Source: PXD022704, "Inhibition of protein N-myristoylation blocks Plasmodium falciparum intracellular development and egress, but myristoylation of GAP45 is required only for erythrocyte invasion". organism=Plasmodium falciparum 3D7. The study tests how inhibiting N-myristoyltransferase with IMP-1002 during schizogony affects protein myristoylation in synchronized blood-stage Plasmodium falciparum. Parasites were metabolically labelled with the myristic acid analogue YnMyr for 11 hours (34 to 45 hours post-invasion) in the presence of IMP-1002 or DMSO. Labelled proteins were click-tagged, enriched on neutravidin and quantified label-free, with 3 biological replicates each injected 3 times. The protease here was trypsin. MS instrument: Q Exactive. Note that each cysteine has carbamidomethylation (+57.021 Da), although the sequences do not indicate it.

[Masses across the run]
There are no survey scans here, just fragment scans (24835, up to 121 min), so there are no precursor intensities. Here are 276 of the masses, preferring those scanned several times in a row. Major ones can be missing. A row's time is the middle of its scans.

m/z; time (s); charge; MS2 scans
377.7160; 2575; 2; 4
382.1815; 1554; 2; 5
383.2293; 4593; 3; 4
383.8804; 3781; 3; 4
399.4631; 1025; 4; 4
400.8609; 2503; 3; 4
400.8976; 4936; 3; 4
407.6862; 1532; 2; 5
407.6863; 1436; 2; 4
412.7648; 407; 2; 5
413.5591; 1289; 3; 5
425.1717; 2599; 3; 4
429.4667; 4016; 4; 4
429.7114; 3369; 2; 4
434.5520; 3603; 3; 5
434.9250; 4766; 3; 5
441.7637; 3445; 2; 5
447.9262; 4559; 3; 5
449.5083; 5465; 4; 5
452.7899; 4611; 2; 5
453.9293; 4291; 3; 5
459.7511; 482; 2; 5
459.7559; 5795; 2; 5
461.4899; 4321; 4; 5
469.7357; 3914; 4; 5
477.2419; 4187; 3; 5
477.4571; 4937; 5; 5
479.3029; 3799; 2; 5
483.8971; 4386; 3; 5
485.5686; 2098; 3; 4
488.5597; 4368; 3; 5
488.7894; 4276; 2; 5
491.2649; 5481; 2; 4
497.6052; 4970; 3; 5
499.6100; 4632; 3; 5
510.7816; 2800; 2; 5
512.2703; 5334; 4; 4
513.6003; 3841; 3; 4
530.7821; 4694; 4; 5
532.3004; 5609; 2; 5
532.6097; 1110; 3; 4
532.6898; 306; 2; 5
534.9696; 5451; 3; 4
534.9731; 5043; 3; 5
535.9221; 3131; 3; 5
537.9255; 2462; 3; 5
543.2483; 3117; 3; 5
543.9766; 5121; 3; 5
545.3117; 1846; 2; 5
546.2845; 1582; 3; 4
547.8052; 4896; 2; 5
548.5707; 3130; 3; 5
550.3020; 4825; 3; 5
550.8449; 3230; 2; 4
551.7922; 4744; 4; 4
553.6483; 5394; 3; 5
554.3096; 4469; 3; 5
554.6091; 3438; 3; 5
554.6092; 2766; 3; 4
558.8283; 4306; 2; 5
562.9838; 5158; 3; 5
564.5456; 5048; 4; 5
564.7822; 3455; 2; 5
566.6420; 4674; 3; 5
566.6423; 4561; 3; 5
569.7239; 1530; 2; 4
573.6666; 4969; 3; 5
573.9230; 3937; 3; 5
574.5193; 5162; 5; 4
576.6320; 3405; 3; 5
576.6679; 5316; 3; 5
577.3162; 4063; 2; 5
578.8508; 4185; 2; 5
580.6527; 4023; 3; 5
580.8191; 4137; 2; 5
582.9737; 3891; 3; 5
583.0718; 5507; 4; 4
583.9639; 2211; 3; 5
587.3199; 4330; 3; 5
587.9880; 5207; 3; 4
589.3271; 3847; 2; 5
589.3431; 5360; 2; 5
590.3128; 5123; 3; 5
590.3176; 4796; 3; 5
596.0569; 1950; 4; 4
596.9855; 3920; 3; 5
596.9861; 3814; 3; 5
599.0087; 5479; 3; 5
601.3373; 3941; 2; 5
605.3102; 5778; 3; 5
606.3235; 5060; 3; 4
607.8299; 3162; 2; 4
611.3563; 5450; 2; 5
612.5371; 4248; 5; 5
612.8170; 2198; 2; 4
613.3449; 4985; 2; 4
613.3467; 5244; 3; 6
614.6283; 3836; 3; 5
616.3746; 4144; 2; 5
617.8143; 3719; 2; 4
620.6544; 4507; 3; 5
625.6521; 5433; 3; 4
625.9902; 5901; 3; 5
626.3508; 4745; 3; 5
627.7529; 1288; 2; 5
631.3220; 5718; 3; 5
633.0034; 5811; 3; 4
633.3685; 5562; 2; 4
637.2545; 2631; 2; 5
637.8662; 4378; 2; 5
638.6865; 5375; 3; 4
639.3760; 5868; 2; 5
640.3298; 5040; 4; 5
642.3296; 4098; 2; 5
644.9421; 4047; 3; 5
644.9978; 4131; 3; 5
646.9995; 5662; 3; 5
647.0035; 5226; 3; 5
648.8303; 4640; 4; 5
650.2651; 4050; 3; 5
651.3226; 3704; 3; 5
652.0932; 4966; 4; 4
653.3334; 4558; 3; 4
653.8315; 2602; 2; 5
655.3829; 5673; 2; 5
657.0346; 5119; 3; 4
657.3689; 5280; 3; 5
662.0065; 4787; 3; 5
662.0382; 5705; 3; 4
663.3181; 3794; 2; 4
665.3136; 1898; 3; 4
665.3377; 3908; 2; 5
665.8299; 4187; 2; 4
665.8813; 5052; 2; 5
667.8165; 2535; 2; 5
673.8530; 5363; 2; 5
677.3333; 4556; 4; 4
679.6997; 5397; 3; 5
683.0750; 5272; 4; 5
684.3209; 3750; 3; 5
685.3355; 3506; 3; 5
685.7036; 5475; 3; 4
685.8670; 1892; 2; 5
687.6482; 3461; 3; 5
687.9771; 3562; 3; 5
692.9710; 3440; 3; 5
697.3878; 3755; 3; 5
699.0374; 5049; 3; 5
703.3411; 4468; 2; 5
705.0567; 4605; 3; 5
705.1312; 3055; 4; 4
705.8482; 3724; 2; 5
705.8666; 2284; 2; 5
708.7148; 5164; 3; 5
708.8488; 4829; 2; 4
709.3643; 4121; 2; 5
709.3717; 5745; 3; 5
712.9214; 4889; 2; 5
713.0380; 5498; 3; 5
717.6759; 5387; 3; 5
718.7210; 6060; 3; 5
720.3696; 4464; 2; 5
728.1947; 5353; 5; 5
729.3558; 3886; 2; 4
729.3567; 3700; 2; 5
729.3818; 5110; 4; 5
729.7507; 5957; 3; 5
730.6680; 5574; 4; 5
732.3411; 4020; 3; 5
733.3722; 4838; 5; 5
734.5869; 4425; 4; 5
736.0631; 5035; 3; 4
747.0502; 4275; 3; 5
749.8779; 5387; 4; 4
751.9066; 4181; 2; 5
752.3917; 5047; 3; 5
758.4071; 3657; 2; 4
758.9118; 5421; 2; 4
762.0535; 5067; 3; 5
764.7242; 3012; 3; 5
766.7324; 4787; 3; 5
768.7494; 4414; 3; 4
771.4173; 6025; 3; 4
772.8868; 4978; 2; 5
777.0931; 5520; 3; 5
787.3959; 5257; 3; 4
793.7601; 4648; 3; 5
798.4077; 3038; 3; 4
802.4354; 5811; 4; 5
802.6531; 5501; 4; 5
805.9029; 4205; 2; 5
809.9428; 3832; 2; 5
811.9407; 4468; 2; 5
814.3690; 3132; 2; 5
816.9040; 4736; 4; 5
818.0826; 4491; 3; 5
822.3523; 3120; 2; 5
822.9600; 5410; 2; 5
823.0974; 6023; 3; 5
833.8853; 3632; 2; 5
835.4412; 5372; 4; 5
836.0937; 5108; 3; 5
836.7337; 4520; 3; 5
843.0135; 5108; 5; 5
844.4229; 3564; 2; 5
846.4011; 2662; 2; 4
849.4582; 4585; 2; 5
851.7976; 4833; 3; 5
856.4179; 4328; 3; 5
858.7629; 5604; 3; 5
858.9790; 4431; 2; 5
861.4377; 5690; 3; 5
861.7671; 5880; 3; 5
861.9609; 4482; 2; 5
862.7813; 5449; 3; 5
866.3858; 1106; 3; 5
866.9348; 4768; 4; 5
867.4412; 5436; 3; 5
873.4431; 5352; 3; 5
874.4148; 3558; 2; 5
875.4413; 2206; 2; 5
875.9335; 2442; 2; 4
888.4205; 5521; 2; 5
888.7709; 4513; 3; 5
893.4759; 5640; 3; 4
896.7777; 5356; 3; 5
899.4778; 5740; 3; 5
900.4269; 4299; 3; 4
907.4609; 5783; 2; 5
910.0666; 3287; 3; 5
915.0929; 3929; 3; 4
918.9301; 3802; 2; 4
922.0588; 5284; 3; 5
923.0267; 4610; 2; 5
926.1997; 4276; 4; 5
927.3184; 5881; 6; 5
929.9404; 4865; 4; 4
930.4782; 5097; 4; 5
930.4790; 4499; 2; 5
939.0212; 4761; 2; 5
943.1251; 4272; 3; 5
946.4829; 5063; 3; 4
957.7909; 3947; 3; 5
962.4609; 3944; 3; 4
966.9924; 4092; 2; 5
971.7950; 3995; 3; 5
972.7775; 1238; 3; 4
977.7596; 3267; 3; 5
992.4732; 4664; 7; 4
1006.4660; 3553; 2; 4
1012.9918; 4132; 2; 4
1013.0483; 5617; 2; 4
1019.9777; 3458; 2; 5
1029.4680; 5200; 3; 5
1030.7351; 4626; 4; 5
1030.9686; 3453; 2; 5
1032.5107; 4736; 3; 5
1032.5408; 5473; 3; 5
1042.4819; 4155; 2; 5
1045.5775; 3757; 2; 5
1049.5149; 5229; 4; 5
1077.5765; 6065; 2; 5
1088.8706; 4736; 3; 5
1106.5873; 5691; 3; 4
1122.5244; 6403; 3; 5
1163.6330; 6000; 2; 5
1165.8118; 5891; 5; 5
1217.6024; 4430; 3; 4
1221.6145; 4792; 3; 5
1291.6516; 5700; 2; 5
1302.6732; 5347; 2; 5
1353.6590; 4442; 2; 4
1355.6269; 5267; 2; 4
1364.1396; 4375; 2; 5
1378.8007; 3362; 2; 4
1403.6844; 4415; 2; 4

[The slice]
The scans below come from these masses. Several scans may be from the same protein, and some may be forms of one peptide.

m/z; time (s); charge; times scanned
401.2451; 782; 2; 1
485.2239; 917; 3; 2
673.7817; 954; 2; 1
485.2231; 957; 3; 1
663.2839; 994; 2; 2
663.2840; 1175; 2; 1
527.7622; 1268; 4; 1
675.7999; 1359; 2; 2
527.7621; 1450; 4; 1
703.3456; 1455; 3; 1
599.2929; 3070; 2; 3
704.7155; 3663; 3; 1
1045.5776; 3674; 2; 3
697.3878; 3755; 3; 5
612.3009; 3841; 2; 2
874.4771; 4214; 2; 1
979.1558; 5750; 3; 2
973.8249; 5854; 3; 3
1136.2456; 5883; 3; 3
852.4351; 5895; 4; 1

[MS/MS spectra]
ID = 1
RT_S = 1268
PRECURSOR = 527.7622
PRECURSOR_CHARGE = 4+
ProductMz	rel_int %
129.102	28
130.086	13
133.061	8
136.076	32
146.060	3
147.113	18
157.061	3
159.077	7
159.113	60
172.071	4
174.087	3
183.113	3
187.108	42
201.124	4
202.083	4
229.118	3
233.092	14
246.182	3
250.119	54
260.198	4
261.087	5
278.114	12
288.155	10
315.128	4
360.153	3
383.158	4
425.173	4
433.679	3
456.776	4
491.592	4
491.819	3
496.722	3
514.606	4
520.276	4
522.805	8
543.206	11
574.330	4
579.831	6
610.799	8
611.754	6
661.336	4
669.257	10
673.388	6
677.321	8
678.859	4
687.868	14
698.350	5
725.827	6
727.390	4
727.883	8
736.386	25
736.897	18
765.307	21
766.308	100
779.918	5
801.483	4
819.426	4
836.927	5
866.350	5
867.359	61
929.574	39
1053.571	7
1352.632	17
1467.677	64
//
Candidates:
  NYTGNSPSENN[+0.9840]KKVNEALK	highly likely
  NYTGNSPSEN[+0.9840]NKKVNEALK	less likely
The peaks do not settle the modification site.
Annotation (top candidate): 147.113 (y1), 260.198 (y2), 574.330 (y5), 673.388 (y6), 801.483 (y7), 929.574 (y8), 522.805 (y9²⁺), 579.831 (y10²⁺), 687.868 (y12²⁺), 736.386 (y13²⁺), 779.918 (y14²⁺), 520.276 (y14³⁺), 836.927 (y15²⁺), 278.114 (b2), 129.102 (y1-H2O), 130.086 (y1-NH3), 456.776 (y8-NH3²⁺), 678.859 (y12-H2O²⁺), 727.390 (y13-H2O²⁺), 727.883 (y13-NH3²⁺), 261.087 (b2-NH3), 250.119 (a2), 315.128 (int NEA), 360.153 (int TGNS), 543.206 (int PSENN[+0.9840]), 136.076 (imm(Y))

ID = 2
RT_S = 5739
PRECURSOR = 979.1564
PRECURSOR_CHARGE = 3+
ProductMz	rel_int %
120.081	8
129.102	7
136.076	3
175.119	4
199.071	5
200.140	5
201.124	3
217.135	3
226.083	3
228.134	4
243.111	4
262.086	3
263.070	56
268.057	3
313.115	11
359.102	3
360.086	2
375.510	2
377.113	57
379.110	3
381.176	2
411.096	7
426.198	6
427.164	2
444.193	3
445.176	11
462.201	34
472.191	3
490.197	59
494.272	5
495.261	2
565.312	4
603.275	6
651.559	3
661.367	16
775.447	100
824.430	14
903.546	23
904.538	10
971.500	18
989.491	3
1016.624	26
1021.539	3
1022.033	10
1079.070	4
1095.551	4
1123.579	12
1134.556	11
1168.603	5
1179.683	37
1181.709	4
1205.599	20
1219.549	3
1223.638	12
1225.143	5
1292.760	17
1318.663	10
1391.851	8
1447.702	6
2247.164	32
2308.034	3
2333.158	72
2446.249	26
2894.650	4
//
Candidates:
  M[+15.9949]DNILSGFENEYDVIYLKPLAGVYR	almost certain
Annotation: 175.119 (y1), 494.272 (y4), 565.312 (y5), 775.447 (y7), 903.546 (y8), 1016.624 (y9), 1179.683 (y10), 1292.760 (y11), 1391.851 (y12), 1021.539 (y17²⁺), 1123.579 (y19²⁺), 2333.158 (y20), 2446.249 (y21), 1223.638 (y21²⁺), 263.070 (b2), 377.113 (b3), 490.197 (b4), 603.275 (b5), 661.367 (y6-NH3), 199.071 (b2-CH4SO), 313.115 (b3-CH4SO), 359.102 (b3-H2O), 360.086 (b3-NH3), 426.198 (b4-CH4SO), 472.191 (b4-H2O), 462.201 (a4), 200.140 (int NI-CO), 201.124 (int LS), 228.134 (int NI), 120.081 (imm(F)), 136.076 (imm(Y))

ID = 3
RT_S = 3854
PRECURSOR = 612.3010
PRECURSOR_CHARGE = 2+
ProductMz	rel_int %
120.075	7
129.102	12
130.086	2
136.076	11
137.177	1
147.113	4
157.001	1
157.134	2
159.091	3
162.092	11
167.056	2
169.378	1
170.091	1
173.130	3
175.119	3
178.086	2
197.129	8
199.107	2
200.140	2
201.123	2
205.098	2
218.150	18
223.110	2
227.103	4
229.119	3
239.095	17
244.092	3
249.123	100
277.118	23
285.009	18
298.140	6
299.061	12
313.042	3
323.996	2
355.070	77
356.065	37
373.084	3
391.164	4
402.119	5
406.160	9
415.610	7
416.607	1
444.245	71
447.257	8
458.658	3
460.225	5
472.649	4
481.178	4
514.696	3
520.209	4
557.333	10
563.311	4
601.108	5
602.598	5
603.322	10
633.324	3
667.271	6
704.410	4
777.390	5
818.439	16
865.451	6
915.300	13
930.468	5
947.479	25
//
Candidates:
  [+26.0157]-SYENFLPEAK	highly likely
Annotation: 147.113 (y1), 218.150 (y2), 444.245 (y4), 557.333 (y5), 818.439 (y7), 947.479 (y8), 277.118 (b2), 406.160 (b3), 520.209 (b4), 667.271 (b5), 129.102 (y1-H2O), 130.086 (y1-NH3), 200.140 (y2-H2O), 201.123 (y2-NH3), 249.123 (a2), 199.107 (int PE-CO), 227.103 (int PE), 244.092 (int EN), 298.140 (int PEA), 391.164 (int ENF), 136.076 (imm(Y))

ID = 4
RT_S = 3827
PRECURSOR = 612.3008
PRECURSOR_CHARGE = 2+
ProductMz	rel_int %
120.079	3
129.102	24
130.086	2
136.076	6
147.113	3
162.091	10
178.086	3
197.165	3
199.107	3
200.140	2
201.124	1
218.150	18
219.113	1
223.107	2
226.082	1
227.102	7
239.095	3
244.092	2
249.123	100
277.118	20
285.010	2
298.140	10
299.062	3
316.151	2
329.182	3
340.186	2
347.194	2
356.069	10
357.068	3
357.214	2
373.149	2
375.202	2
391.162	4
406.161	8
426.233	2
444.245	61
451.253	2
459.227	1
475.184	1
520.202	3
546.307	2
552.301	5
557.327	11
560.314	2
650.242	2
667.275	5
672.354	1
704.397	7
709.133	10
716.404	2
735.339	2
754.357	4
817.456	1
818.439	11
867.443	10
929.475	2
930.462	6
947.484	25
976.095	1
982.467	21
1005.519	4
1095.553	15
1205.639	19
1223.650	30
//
The same precursor as scan 3 and at about the same time. The peaks in common include that scan's b4, b5, y1, y2, y4, y5, y7 and y8.
Candidates:
  [+26.0157]-SYENFLPEAK	more likely than not
Annotation: 147.113 (y1), 218.150 (y2), 347.194 (y3), 444.245 (y4), 557.327 (y5), 704.397 (y6), 818.439 (y7), 947.484 (y8), 277.118 (b2), 406.161 (b3), 520.202 (b4), 667.275 (b5), 129.102 (y1-H2O), 130.086 (y1-NH3), 200.140 (y2-H2O), 201.124 (y2-NH3), 329.182 (y3-H2O), 426.233 (y4-H2O), 929.475 (y8-H2O), 930.462 (y8-NH3), 650.242 (b5-NH3), 249.123 (a2), 199.107 (int PE-CO), 226.082 (int EN-H2O), 227.102 (int PE), 244.092 (int EN), 298.140 (int PEA), 340.186 (int LPE), 373.149 (int ENF-H2O), 375.202 (int NFL), 391.162 (int ENF), 120.079 (imm(F)), 136.076 (imm(Y))

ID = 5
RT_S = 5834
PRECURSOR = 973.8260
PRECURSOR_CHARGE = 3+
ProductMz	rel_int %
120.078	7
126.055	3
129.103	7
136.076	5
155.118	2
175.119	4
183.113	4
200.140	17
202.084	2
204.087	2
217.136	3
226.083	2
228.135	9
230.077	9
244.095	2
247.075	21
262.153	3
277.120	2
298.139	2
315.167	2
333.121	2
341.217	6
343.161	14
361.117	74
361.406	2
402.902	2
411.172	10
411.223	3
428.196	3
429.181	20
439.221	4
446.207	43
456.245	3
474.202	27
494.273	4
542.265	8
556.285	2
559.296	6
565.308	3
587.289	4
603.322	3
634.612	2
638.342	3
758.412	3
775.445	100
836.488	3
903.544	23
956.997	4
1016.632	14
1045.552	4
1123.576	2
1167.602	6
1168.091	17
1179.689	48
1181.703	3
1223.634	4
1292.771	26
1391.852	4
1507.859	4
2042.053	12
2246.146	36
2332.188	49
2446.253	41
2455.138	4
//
Against scan 2, the neutral mass is about 15.99 Da lighter. Shared peaks include that scan's y8, y9, y10, y11, y12, y19²⁺, y21 and y21²⁺. Shifted by that mass: that scan's b2 to 247.075, b3 to 361.117, b4 to 474.202, b5 to 587.289.
Candidates:
  MDNILSGFENEYDVIYLKPLAGVYR	almost certain
Annotation: 175.119 (y1), 494.273 (y4), 565.308 (y5), 775.445 (y7), 903.544 (y8), 1016.632 (y9), 1179.689 (y10), 1292.771 (y11), 1391.852 (y12), 2042.053 (y17), 2246.146 (y19), 1123.576 (y19²⁺), 2446.253 (y21), 1223.634 (y21²⁺), 247.075 (b2), 361.117 (b3), 474.202 (b4), 587.289 (b5), 758.412 (y7-NH3), 333.121 (a3), 446.207 (a4), 200.140 (int NI-CO), 202.084 (int DN-CO), 226.083 (int EN-H2O), 228.135 (int NI), 230.077 (int DN), 244.095 (int EN), 277.120 (int FE), 341.217 (int NIL), 343.161 (int DNI), 456.245 (int DNIL), 120.078 (imm(F)), 136.076 (imm(Y))

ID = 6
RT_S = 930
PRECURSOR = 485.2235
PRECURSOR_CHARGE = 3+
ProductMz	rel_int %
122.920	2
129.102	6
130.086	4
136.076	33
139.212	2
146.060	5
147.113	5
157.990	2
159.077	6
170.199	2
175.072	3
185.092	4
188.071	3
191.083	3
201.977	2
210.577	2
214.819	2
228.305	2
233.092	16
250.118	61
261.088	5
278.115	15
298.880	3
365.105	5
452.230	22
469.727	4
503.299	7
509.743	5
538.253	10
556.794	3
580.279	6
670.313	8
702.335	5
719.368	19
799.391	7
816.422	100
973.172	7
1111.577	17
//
Compared with scan 1, the neutral mass is about 654.37 Da lighter. Shared peaks include scan 1's b2 and y1. Shifted by that mass, divided by the ion's charge: scan 1's y15²⁺ to 509.743 (y9²⁺ here).
Candidates:
  NYTGN[+0.9840]SPSENNKK	almost certain
Annotation: 147.113 (y1), 503.299 (y4), 719.368 (y6), 816.422 (y7), 452.230 (y8²⁺), 509.743 (y9²⁺), 538.253 (y10²⁺), 670.313 (y12²⁺), 278.115 (b2), 129.102 (y1-H2O), 130.086 (y1-NH3), 702.335 (y6-NH3), 799.391 (y7-NH3), 261.088 (b2-NH3), 250.118 (a2), 159.077 (int TG), 185.092 (int SP), 136.076 (imm(Y))

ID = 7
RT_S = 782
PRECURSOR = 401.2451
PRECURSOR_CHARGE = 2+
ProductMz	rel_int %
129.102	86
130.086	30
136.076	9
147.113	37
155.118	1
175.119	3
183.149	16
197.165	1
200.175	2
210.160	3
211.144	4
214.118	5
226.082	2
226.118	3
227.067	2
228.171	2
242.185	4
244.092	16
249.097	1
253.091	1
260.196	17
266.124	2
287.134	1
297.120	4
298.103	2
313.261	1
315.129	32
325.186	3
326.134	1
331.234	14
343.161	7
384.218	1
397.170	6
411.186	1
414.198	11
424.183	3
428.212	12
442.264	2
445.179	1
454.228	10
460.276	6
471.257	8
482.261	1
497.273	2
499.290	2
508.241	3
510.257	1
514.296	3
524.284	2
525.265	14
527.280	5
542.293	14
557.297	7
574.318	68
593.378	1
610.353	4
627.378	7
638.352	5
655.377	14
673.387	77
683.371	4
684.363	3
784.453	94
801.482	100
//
Relative to scan 1, the neutral mass is about 1306.54 Da lighter. Shared peaks include that scan's y1, y2, y5 and y6.
Candidates:
  KVNEALK	almost certain
Annotation: 147.113 (y1), 260.196 (y2), 331.234 (y3), 460.276 (y4), 574.318 (y5), 673.387 (y6), 228.171 (b2), 471.257 (b4), 542.293 (b5), 655.377 (b6), 129.102 (y1-H2O), 130.086 (y1-NH3), 242.185 (y2-H2O), 442.264 (y4-H2O), 557.297 (y5-NH3), 210.160 (b2-H2O), 211.144 (b2-NH3), 325.186 (b3-NH3), 454.228 (b4-NH3), 524.284 (b5-H2O), 525.265 (b5-NH3), 638.352 (b6-NH3), 200.175 (a2), 514.296 (a5), 627.378 (a6), 801.482 (prec), 214.118 (int VN), 226.082 (int NE-H2O), 244.092 (int NE), 297.120 (int NEA-H2O), 315.129 (int NEA), 343.161 (int VNE), 414.198 (int VNEA), 428.212 (int NEAL)

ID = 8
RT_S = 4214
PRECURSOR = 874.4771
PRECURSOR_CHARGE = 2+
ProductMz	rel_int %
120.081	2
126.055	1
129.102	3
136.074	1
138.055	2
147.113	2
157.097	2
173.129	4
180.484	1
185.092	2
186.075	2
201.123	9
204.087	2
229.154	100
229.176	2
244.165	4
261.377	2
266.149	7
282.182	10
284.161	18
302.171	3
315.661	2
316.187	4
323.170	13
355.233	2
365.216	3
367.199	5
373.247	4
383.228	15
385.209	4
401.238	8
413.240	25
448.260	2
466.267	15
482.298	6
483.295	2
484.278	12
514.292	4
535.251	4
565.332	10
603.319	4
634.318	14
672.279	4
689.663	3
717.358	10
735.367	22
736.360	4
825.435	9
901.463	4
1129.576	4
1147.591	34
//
Candidates:
  VTTVVTPPQPDVTPSPL	almost certain
Annotation: 229.154 (y2), 316.187 (y3), 413.240 (y4), 514.292 (y5), 825.435 (y8), 1147.591 (y11), 201.123 (b2), 302.171 (b3), 401.238 (b4), 1129.576 (y11-H2O), 284.161 (b3-H2O), 383.228 (b4-H2O), 482.298 (b5-H2O), 173.129 (a2), 373.247 (a4), 157.097 (int PS-CO), 185.092 (int PS), 323.170 (int PPQ), 385.209 (int VTPS), 535.251 (int PPQPD), 634.318 (int PPQPDV)

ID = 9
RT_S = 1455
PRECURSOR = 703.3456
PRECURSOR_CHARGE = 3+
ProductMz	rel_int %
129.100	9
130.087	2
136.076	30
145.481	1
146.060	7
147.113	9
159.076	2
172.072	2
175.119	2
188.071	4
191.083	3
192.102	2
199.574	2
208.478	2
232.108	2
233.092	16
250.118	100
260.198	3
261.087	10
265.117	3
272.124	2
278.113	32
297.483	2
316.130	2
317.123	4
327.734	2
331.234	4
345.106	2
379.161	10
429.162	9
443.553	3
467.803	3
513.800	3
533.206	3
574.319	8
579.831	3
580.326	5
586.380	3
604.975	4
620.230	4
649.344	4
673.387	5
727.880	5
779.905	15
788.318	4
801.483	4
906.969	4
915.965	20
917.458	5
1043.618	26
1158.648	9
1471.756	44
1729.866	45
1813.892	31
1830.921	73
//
Same neutral mass as scan 1, at another charge, but 3 min later. A modification may sit on another residue here, which would move the fragments between the two sites. Shared peaks include that scan's b2, y1, y2, y5, y6, y7, y10²⁺ and y14²⁺.
Candidates:
  NYTGNSPSEN[+0.9840]NKKVNEALK	highly likely
  NYTGNSPSENN[+0.9840]KKVNEALK	less likely
The peaks do not settle the modification site.
Annotation (top candidate): 147.113 (y1), 260.198 (y2), 331.234 (y3), 574.319 (y5), 673.387 (y6), 801.483 (y7), 1043.618 (y9), 1158.648 (y10), 579.831 (y10²⁺), 779.905 (y14²⁺), 1729.866 (y16), 1830.921 (y17), 915.965 (y17²⁺), 278.113 (b2), 379.161 (b3), 130.087 (y1-NH3), 513.800 (y9-NH3²⁺), 727.880 (y13-NH3²⁺), 1813.892 (y17-NH3), 261.087 (b2-NH3), 620.230 (b6-NH3), 250.118 (a2), 159.076 (int TG), 172.072 (int GN), 265.117 (int YT), 272.124 (int SPS), 429.162 (int PSEN[+0.9840]), 136.076 (imm(Y))

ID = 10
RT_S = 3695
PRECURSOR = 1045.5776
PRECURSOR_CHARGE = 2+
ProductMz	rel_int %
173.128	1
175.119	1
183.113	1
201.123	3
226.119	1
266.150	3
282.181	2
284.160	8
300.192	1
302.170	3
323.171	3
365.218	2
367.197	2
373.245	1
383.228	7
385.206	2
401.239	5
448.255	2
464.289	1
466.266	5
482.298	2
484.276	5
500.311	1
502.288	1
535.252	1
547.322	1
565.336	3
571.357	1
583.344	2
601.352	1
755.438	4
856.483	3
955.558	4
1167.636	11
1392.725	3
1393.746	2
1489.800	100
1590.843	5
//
Relative to scan 8, the neutral mass is about 342.20 Da heavier. Shared peaks include that scan's b2, b3 and b4. Moved by the same mass: scan 8's y2 to 571.357 (y5 here), y4 to 755.438 (y7 here), y5 to 856.483 (y8 here), y8 to 1167.636 (y11 here), y11 to 1489.800 (y14 here).
Candidates:
  VTTVVTPPQPDVTPSPLSVR	almost certain
Annotation: 175.119 (y1), 571.357 (y5), 755.438 (y7), 856.483 (y8), 955.558 (y9), 1167.636 (y11), 1489.800 (y14), 1590.843 (y15), 201.123 (b2), 302.170 (b3), 401.239 (b4), 500.311 (b5), 601.352 (b6), 183.113 (b2-H2O), 284.160 (b3-H2O), 383.228 (b4-H2O), 482.298 (b5-H2O), 583.344 (b6-H2O), 173.128 (a2), 373.245 (a4), 226.119 (int PQ), 282.181 (int TVV-H2O), 300.192 (int TVV), 323.171 (int PPQ), 385.206 (int VTPS), 535.252 (int PPQPD)

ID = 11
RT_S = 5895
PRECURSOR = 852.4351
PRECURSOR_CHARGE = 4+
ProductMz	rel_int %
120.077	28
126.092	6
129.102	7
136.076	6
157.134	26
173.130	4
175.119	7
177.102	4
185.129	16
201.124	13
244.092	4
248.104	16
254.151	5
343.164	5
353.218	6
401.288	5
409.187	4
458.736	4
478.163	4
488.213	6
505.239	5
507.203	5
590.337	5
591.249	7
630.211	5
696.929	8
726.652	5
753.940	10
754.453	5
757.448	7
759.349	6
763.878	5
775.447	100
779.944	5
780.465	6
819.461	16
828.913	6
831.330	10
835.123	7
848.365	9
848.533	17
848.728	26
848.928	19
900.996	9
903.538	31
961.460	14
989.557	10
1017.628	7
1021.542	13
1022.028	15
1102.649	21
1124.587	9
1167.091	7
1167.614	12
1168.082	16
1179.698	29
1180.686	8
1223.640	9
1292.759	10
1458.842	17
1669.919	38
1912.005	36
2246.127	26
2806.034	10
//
Compared with scan 2, the neutral mass is about 471.26 Da heavier. Shared peaks include that scan's y1, y7, y8, y10, y11, y17²⁺ and y21²⁺. Shifted by that mass: that scan's b3 to 848.365 (b8 here), b4 to 961.460 (b9 here).
Candidates:
  AISVTM[+15.9949]DNILSGFENEYDVIYLKPLAGVYR	highly likely
Annotation: 175.119 (y1), 775.447 (y7), 903.538 (y8), 1179.698 (y10), 590.337 (y10²⁺), 1292.759 (y11), 753.940 (y13²⁺), 1669.919 (y14), 1021.542 (y17²⁺), 2246.127 (y19), 1167.091 (y20²⁺), 1223.640 (y21²⁺), 185.129 (b2), 848.365 (b8), 961.460 (b9), 254.151 (b3-H2O), 353.218 (b4-H2O), 157.134 (a2), 173.130 (int IS-CO), 201.124 (int IS), 244.092 (int EN), 136.076 (imm(Y))

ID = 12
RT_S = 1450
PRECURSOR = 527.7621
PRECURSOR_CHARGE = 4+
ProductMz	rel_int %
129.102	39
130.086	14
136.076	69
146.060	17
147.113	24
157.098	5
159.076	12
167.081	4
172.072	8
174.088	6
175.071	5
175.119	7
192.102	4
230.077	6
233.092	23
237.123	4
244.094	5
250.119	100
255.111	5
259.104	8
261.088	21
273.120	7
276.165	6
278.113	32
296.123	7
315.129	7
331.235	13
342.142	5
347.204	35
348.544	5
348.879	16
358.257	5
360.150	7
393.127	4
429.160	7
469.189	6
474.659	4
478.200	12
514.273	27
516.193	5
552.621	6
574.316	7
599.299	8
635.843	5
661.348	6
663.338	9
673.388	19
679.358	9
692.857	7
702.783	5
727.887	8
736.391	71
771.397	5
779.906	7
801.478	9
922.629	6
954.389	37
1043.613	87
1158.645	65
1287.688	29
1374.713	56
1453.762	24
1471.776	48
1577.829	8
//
The same precursor as scan 1, but 3 min later. A modification may sit on another residue here, which would move the fragments between the two sites. The peaks in common include that scan's b2, y1, y5, y6, y7, y13²⁺ and y14²⁺.
Candidates:
  NYTGNSPSEN[+0.9840]NKKVNEALK	about even
  NYTGNSPSENN[+0.9840]KKVNEALK	about even
The peaks do not settle the modification site.
Annotation (top candidate): 147.113 (y1), 331.235 (y3), 574.316 (y5), 673.388 (y6), 801.478 (y7), 1043.613 (y9), 348.544 (y9³⁺), 1158.645 (y10), 1287.688 (y11), 1374.713 (y12), 1471.776 (y13), 736.391 (y13²⁺), 779.906 (y14²⁺), 278.113 (b2), 129.102 (y1-H2O), 130.086 (y1-NH3), 635.843 (y11-NH3²⁺), 679.358 (y12-NH3²⁺), 1453.762 (y13-H2O), 727.887 (y13-NH3²⁺), 771.397 (y14-NH3²⁺), 261.088 (b2-NH3), 250.119 (a2), 159.076 (int TG), 172.072 (int GN), 230.077 (int N[+0.9840]N), 244.094 (int NE), 255.111 (int TGN-H2O), 259.104 (int GNS), 273.120 (int TGN), 315.129 (int NEA), 360.150 (int TGNS), 429.160 (int PSEN[+0.9840]), 136.076 (imm(Y))

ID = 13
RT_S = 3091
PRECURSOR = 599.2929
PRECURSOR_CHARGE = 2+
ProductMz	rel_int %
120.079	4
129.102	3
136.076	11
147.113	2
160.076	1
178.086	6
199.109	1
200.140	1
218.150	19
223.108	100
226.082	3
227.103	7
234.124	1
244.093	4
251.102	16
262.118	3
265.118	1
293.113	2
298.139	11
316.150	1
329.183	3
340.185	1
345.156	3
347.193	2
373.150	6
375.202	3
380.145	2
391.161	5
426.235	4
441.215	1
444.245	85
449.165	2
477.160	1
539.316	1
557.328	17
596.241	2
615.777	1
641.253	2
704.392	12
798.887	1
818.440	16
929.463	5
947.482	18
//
Relative to scan 3, the neutral mass is about 26.02 Da lighter. Shared peaks include that scan's y1, y2, y4, y5, y7 and y8. Shifted by that mass: scan 3's b2 to 251.102, b3 to 380.145, b5 to 641.253.
Candidates:
  SYENFLPEAK	almost certain
Annotation: 147.113 (y1), 218.150 (y2), 347.193 (y3), 444.245 (y4), 557.328 (y5), 704.392 (y6), 818.440 (y7), 947.482 (y8), 251.102 (b2), 380.145 (b3), 641.253 (b5), 129.102 (y1-H2O), 200.140 (y2-H2O), 329.183 (y3-H2O), 426.235 (y4-H2O), 539.316 (y5-H2O), 477.160 (b4-NH3), 223.108 (a2), 199.109 (int PE-CO), 226.082 (int EN-H2O), 227.103 (int PE), 234.124 (int NF-CO), 244.093 (int EN), 262.118 (int NF), 265.118 (int YE-CO), 293.113 (int YE), 298.139 (int PEA), 340.185 (int LPE), 373.150 (int ENF-H2O), 375.202 (int NFL), 391.161 (int ENF), 120.079 (imm(F)), 136.076 (imm(Y))

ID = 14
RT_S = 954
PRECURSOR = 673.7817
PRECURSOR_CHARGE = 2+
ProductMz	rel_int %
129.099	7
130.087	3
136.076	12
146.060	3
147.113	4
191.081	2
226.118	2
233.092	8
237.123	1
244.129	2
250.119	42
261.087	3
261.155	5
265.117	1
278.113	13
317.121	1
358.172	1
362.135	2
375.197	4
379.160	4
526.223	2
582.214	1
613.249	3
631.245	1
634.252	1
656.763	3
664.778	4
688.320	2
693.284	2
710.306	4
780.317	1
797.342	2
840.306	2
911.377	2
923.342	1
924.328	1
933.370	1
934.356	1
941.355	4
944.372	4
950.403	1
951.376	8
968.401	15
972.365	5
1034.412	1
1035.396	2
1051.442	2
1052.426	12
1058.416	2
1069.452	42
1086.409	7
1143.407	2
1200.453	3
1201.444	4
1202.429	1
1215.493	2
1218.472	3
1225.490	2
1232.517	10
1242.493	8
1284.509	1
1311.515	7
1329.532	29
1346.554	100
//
Relative to scan 9, the neutral mass is about 761.47 Da lighter. Shared peaks include scan 9's b2, b3 and y1. Moved by the same mass: scan 9's y16 to 968.401 (y9 here), y17 to 1069.452 (y10 here).
Candidates:
  NYTGNSPSENNK with a sodium ion in place of a proton (+21.982 Da); the site is not settled	highly likely
Annotation: 147.113 (y1), 261.155 (y2), 375.197 (y3), 526.223 (y4), 613.249 (y5), 710.306 (y6), 797.342 (y7), 911.377 (y8), 968.401 (y9), 1069.452 (y10), 1232.517 (y11), 278.113 (b2), 379.160 (b3), 972.365 (b9), 1086.409 (b10), 1200.453 (b11), 130.087 (y1-NH3), 244.129 (y2-NH3), 358.172 (y3-NH3), 693.284 (y6-NH3), 780.317 (y7-NH3), 951.376 (y9-NH3), 1051.442 (y10-H2O), 1052.426 (y10-NH3), 1215.493 (y11-NH3), 261.087 (b2-NH3), 362.135 (b3-NH3), 250.119 (a2), 944.372 (a9), 1058.416 (a10), 664.778 (prec-H2O²⁺), 1346.554 (prec), 237.123 (int YT-CO), 265.117 (int YT), 136.076 (imm(Y))

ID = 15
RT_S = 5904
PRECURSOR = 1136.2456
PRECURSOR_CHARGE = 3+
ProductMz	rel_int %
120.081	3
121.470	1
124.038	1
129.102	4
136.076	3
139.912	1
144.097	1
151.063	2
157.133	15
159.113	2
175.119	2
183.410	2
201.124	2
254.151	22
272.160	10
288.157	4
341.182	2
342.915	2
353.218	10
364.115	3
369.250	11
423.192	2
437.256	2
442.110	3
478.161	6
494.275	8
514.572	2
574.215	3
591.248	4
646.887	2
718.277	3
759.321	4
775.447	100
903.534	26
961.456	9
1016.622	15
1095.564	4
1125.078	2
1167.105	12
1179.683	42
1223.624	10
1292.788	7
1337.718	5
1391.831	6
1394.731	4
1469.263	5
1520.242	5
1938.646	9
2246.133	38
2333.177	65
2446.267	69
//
Same neutral mass as scan 11, at another charge and at about the same time. The peaks in common include that scan's b9, y1, y7, y8, y10, y19, y20²⁺ and y21²⁺.
Candidates:
  AISVTM[+15.9949]DNILSGFENEYDVIYLKPLAGVYR	highly likely
Annotation: 175.119 (y1), 437.256 (y3), 494.275 (y4), 775.447 (y7), 903.534 (y8), 1016.622 (y9), 1179.683 (y10), 1292.788 (y11), 646.887 (y11²⁺), 1391.831 (y12), 2246.133 (y19), 2333.177 (y20), 1167.105 (y20²⁺), 2446.267 (y21), 1223.624 (y21²⁺), 1394.731 (y24²⁺), 272.160 (b3), 961.456 (b9), 254.151 (b3-H2O), 353.218 (b4-H2O), 157.133 (a2), 201.124 (int IS), 288.157 (int SVT), 364.115 (int TM[+15.9949]D), 478.161 (int TM[+15.9949]DN), 120.081 (imm(F)), 136.076 (imm(Y))

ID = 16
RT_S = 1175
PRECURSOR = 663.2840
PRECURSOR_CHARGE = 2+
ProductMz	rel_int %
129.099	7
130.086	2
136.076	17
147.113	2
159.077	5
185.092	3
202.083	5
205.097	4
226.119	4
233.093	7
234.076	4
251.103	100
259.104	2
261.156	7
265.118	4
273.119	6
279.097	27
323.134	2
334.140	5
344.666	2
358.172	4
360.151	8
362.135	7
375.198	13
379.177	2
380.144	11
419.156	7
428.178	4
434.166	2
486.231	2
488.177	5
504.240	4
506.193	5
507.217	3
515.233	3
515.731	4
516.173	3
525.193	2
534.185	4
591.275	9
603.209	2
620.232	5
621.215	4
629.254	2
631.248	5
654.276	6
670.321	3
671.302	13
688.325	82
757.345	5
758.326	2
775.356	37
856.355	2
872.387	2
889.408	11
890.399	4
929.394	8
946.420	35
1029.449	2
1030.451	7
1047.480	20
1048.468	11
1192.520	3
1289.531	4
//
Compared with scan 6, this peptide measures about 128.10 Da lighter. Recurring here: that scan's y1. Shifted by that mass: scan 6's y4 to 375.198 (y3 here), y6 to 591.275 (y5 here), y7 to 688.325 (y6 here).
Candidates:
  N[+0.9840]YTGNSPSENNK	almost certain
Annotation: 147.113 (y1), 261.156 (y2), 375.198 (y3), 504.240 (y4), 591.275 (y5), 688.325 (y6), 344.666 (y6²⁺), 775.356 (y7), 889.408 (y8), 946.420 (y9), 279.097 (b2), 380.144 (b3), 130.086 (y1-NH3), 358.172 (y3-NH3), 486.231 (y4-H2O), 670.321 (y6-H2O), 671.302 (y6-NH3), 757.345 (y7-H2O), 758.326 (y7-NH3), 379.177 (y7-H2O²⁺), 929.394 (y9-NH3), 1029.449 (y10-H2O), 1030.451 (y10-NH3), 515.233 (y10-H2O²⁺), 1192.520 (y11-H2O), 362.135 (b3-H2O), 419.156 (b4-H2O), 534.185 (b5-NH3), 620.232 (b6-H2O), 621.215 (b6-NH3), 251.103 (a2), 654.276 (prec-H2O²⁺), 159.077 (int TG), 185.092 (int SP), 202.083 (int NS), 259.104 (int GNS), 265.118 (int YT), 273.119 (int TGN), 360.151 (int TGNS), 428.178 (int PSEN), 136.076 (imm(Y))

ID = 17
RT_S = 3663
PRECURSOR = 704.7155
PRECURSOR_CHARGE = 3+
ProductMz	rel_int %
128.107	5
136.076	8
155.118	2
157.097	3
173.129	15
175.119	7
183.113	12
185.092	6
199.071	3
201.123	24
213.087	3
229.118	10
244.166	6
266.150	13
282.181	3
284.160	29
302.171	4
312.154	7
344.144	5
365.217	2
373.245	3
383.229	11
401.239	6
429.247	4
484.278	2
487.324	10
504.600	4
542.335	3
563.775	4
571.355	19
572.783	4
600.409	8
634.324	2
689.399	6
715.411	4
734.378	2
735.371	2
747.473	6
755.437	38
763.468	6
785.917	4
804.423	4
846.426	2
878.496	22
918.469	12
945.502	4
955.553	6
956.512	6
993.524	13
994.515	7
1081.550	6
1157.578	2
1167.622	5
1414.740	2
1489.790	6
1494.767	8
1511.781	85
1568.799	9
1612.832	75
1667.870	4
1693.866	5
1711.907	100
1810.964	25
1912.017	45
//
Candidates: no peptide assigned

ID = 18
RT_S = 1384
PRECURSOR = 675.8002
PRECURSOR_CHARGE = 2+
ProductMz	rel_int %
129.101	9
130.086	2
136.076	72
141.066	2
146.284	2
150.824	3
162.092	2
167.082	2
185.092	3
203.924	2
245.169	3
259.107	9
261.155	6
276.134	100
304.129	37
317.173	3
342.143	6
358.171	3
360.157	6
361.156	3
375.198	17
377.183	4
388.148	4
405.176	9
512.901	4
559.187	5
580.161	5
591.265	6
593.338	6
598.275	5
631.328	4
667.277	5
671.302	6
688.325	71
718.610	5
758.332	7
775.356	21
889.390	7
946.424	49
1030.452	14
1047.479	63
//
Relative to scan 16, the neutral mass is about 25.03 Da heavier. The peaks in common include scan 16's y2, y3, y5, y6, y7, y8 and y9. Moved by the same mass: that scan's b2 to 304.129, b3 to 405.176.
Candidates:
  [+26.0157]-NYTGNSPSENNK	highly likely
Annotation: 261.155 (y2), 375.198 (y3), 591.265 (y5), 688.325 (y6), 775.356 (y7), 889.390 (y8), 946.424 (y9), 1047.479 (y10), 141.066 (b1), 304.129 (b2), 405.176 (b3), 129.101 (y1-H2O), 130.086 (y1-NH3), 358.171 (y3-NH3), 671.302 (y6-NH3), 758.332 (y7-NH3), 1030.452 (y10-NH3), 388.148 (b3-NH3), 276.134 (a2), 377.183 (a3), 667.277 (prec-NH3²⁺), 167.082 (int SP-H2O), 185.092 (int SP), 136.076 (imm(Y))

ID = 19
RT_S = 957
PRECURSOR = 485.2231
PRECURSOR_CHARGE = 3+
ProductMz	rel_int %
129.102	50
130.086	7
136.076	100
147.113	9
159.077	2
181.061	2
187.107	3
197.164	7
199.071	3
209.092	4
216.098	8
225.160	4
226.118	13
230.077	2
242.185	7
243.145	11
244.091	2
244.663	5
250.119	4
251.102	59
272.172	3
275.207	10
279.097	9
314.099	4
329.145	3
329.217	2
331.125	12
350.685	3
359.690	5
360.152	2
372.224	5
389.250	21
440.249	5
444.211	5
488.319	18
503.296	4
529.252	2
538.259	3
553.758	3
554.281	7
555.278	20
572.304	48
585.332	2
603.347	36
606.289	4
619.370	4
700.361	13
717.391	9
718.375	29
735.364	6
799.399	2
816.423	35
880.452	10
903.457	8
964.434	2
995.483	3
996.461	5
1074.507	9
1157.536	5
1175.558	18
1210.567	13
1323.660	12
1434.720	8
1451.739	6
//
Same precursor as scan 6 and at about the same time. A modification may sit on another residue here, which would move the fragments between the two sites. Shared peaks include that scan's y1, y4 and y7.
Candidates:
  N[+0.9840]YTGNSPSENNKK	highly likely
Annotation: 147.113 (y1), 275.207 (y2), 389.250 (y3), 503.296 (y4), 816.423 (y7), 903.457 (y8), 1074.507 (y10), 1175.558 (y11), 279.097 (b2), 129.102 (y1-H2O), 130.086 (y1-NH3), 372.224 (y3-NH3), 799.399 (y7-NH3), 529.252 (y10-NH3²⁺), 1157.536 (y11-H2O), 251.102 (a2), 159.077 (int TG), 216.098 (int EN-CO), 243.145 (int NK), 244.091 (int EN), 331.125 (int SEN), 360.152 (int TGNS), 136.076 (imm(Y))

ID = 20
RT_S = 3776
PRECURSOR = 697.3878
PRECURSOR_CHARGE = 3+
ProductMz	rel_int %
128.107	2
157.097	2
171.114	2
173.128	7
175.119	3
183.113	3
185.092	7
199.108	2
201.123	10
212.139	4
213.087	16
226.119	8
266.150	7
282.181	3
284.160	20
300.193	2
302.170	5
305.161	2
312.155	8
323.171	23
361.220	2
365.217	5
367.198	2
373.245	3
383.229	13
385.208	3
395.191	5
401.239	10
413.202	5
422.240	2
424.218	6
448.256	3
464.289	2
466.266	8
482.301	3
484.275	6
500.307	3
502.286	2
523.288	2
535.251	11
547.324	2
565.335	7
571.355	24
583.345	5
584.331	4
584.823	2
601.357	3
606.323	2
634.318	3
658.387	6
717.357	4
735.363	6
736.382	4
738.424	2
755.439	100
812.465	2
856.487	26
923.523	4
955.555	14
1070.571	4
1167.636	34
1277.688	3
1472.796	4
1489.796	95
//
Same neutral mass as scan 10, at another charge. Recurring here: scan 10's b6, y1, y5, y7, y8, y9, y11 and y14.
Candidates:
  VTTVVTPPQPDVTPSPLSVR	almost certain
Annotation: 175.119 (y1), 361.220 (y3), 571.355 (y5), 658.387 (y6), 755.439 (y7), 856.487 (y8), 955.555 (y9), 1167.636 (y11), 1489.796 (y14), 201.123 (b2), 302.170 (b3), 401.239 (b4), 500.307 (b5), 601.357 (b6), 923.523 (b9), 1277.688 (y12-H2O), 183.113 (b2-H2O), 284.160 (b3-H2O), 383.229 (b4-H2O), 482.301 (b5-H2O), 583.345 (b6-H2O), 173.128 (a2), 373.245 (a4), 157.097 (int PS-CO), 171.114 (int TP-CO), 185.092 (int PS), 199.108 (int TP), 213.087 (int PD), 226.119 (int PQ), 282.181 (int TVV-H2O), 300.193 (int TVV), 312.155 (int PDV), 323.171 (int PPQ), 385.208 (int VTPS), 413.202 (int PDVT), 424.218 (int TPPQ), 535.251 (int PPQPD), 634.318 (int PPQPDV)

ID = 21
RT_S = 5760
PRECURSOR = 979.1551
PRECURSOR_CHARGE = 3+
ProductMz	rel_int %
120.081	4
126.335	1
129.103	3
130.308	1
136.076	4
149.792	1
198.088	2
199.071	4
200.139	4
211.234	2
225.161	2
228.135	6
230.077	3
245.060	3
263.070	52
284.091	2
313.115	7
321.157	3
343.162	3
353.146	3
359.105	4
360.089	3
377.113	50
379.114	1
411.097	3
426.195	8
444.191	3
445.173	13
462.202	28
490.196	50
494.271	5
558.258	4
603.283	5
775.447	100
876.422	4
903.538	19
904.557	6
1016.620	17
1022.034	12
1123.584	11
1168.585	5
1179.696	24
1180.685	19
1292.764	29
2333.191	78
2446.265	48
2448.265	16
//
Same precursor as scan 2 and at about the same time. Recurring here: scan 2's y7, y8, y9, y10, y11, y19²⁺, y20 and y21.
Candidates:
  M[+15.9949]DNILSGFENEYDVIYLKPLAGVYR	highly likely
Annotation: 494.271 (y4), 775.447 (y7), 903.538 (y8), 1016.620 (y9), 1179.696 (y10), 1292.764 (y11), 1123.584 (y19²⁺), 2333.191 (y20), 2446.265 (y21), 263.070 (b2), 377.113 (b3), 490.196 (b4), 603.283 (b5), 321.157 (y2-NH3), 199.071 (b2-CH4SO), 245.060 (b2-H2O), 313.115 (b3-CH4SO), 359.105 (b3-H2O), 360.089 (b3-NH3), 462.202 (a4), 200.139 (int NI-CO), 228.135 (int NI), 230.077 (int DN), 343.162 (int DNI), 120.081 (imm(F)), 136.076 (imm(Y))

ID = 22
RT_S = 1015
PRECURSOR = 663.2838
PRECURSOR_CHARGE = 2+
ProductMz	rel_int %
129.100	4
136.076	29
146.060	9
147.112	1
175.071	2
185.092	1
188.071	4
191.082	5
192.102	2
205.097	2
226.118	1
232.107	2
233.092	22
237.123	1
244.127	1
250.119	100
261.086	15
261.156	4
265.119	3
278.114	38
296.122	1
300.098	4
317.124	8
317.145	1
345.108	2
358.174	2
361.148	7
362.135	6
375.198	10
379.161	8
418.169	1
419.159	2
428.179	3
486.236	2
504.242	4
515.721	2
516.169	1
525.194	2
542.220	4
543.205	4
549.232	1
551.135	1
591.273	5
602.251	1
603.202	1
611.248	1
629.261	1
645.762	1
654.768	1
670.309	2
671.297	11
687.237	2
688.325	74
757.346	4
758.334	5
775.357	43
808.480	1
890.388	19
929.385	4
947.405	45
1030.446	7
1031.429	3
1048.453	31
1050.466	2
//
Same precursor as scan 16, but 3 min earlier. A modification may sit on another residue here, which would move the fragments between the two sites. Recurring here: that scan's y1, y2, y3, y4, y5, y6 and y7.
Candidates:
  NYTGN[+0.9840]SPSENNK	almost certain
Annotation: 147.112 (y1), 261.156 (y2), 375.198 (y3), 504.242 (y4), 591.273 (y5), 688.325 (y6), 775.357 (y7), 890.388 (y8), 947.405 (y9), 1048.453 (y10), 278.114 (b2), 379.161 (b3), 244.127 (y2-NH3), 358.174 (y3-NH3), 486.236 (y4-H2O), 670.309 (y6-H2O), 671.297 (y6-NH3), 757.346 (y7-H2O), 758.334 (y7-NH3), 1030.446 (y10-H2O), 1031.429 (y10-NH3), 515.721 (y10-H2O²⁺), 261.086 (b2-NH3), 361.148 (b3-H2O), 362.135 (b3-NH3), 418.169 (b4-H2O), 419.159 (b4-NH3), 250.119 (a2), 654.768 (prec-NH3²⁺), 185.092 (int SP), 237.123 (int YT-CO), 265.119 (int YT), 428.179 (int PSEN), 542.220 (int PSENN), 136.076 (imm(Y))

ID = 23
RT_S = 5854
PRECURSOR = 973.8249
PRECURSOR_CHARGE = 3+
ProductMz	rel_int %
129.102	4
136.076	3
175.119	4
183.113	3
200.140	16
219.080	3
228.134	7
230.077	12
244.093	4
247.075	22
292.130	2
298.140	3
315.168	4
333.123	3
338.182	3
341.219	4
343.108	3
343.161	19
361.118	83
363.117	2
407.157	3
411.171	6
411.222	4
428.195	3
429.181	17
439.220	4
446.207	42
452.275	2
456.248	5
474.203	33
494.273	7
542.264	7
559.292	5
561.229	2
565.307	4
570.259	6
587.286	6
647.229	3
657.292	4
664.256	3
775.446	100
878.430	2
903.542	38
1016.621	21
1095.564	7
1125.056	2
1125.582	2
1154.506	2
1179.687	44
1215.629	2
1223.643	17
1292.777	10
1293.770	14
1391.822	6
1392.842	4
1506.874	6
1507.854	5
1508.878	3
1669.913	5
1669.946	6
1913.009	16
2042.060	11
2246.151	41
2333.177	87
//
Same precursor as scan 5 and at about the same time. Shared peaks include scan 5's y7, y8, y9, y10, y11, y17, y19 and y21²⁺.
Candidates:
  MDNILSGFENEYDVIYLKPLAGVYR	almost certain
Annotation: 175.119 (y1), 338.182 (y2), 494.273 (y4), 565.307 (y5), 775.446 (y7), 903.542 (y8), 452.275 (y8²⁺), 1016.621 (y9), 1179.687 (y10), 1292.777 (y11), 1506.874 (y13), 1669.946 (y14), 1913.009 (y16), 2042.060 (y17), 2246.151 (y19), 2333.177 (y20), 1223.643 (y21²⁺), 247.075 (b2), 361.118 (b3), 474.203 (b4), 587.286 (b5), 343.108 (b3-H2O), 570.259 (b5-NH3), 657.292 (b6-NH3), 219.080 (a2), 333.123 (a3), 446.207 (a4), 559.292 (a5), 200.140 (int NI-CO), 228.134 (int NI), 230.077 (int DN), 244.093 (int EN), 292.130 (int SGF), 341.219 (int NIL), 343.161 (int DNI), 407.157 (int NEY), 456.248 (int DNIL), 136.076 (imm(Y)), 1293.770 (y11+i)

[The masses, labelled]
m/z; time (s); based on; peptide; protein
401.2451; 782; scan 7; KVNEALK; MSP1
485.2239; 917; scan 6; NYTGN[+0.9840]SPSENNKK; MSP1
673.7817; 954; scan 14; NYTGNSPSENNK with a sodium ion in place of a proton (+21.982 Da); the site is not settled; MSP1
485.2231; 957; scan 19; N[+0.9840]YTGNSPSENNKK; MSP1
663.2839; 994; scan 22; NYTGN[+0.9840]SPSENNK; MSP1
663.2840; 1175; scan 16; N[+0.9840]YTGNSPSENNK; MSP1
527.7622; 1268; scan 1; NYTGNSPSENN[+0.9840]KKVNEALK (site uncertain); MSP1
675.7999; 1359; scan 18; [+26.0157]-NYTGNSPSENNK; MSP1
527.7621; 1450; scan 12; NYTGNSPSEN[+0.9840]NKKVNEALK (site uncertain); MSP1
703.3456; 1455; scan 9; NYTGNSPSEN[+0.9840]NKKVNEALK (site uncertain); MSP1
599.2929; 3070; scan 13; SYENFLPEAK; MSP1
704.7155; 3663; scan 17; unassigned; -
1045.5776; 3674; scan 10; VTTVVTPPQPDVTPSPLSVR; MSP1
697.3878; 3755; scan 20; VTTVVTPPQPDVTPSPLSVR; MSP1
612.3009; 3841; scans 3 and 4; [+26.0157]-SYENFLPEAK; MSP1
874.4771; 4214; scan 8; VTTVVTPPQPDVTPSPL; MSP1
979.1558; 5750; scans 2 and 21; M[+15.9949]DNILSGFENEYDVIYLKPLAGVYR; MSP1
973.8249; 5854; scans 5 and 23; MDNILSGFENEYDVIYLKPLAGVYR; MSP1
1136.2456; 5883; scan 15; AISVTM[+15.9949]DNILSGFENEYDVIYLKPLAGVYR; MSP1
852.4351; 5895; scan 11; AISVTM[+15.9949]DNILSGFENEYDVIYLKPLAGVYR; MSP1

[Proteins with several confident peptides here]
- Scans 1, 2, 3, 5, 6, 7, 8, 9, 10, 11, 12, 13, 14, 15, 16, 18, 19, 20, 21, 22 and 23: 9 peptides of Merozoite surface protein 1 (MSP1, Q8I0U8). These scans cover residues 1215-1263 and 1327-1356 of its 1720 residues. Scan 4 may belong here too.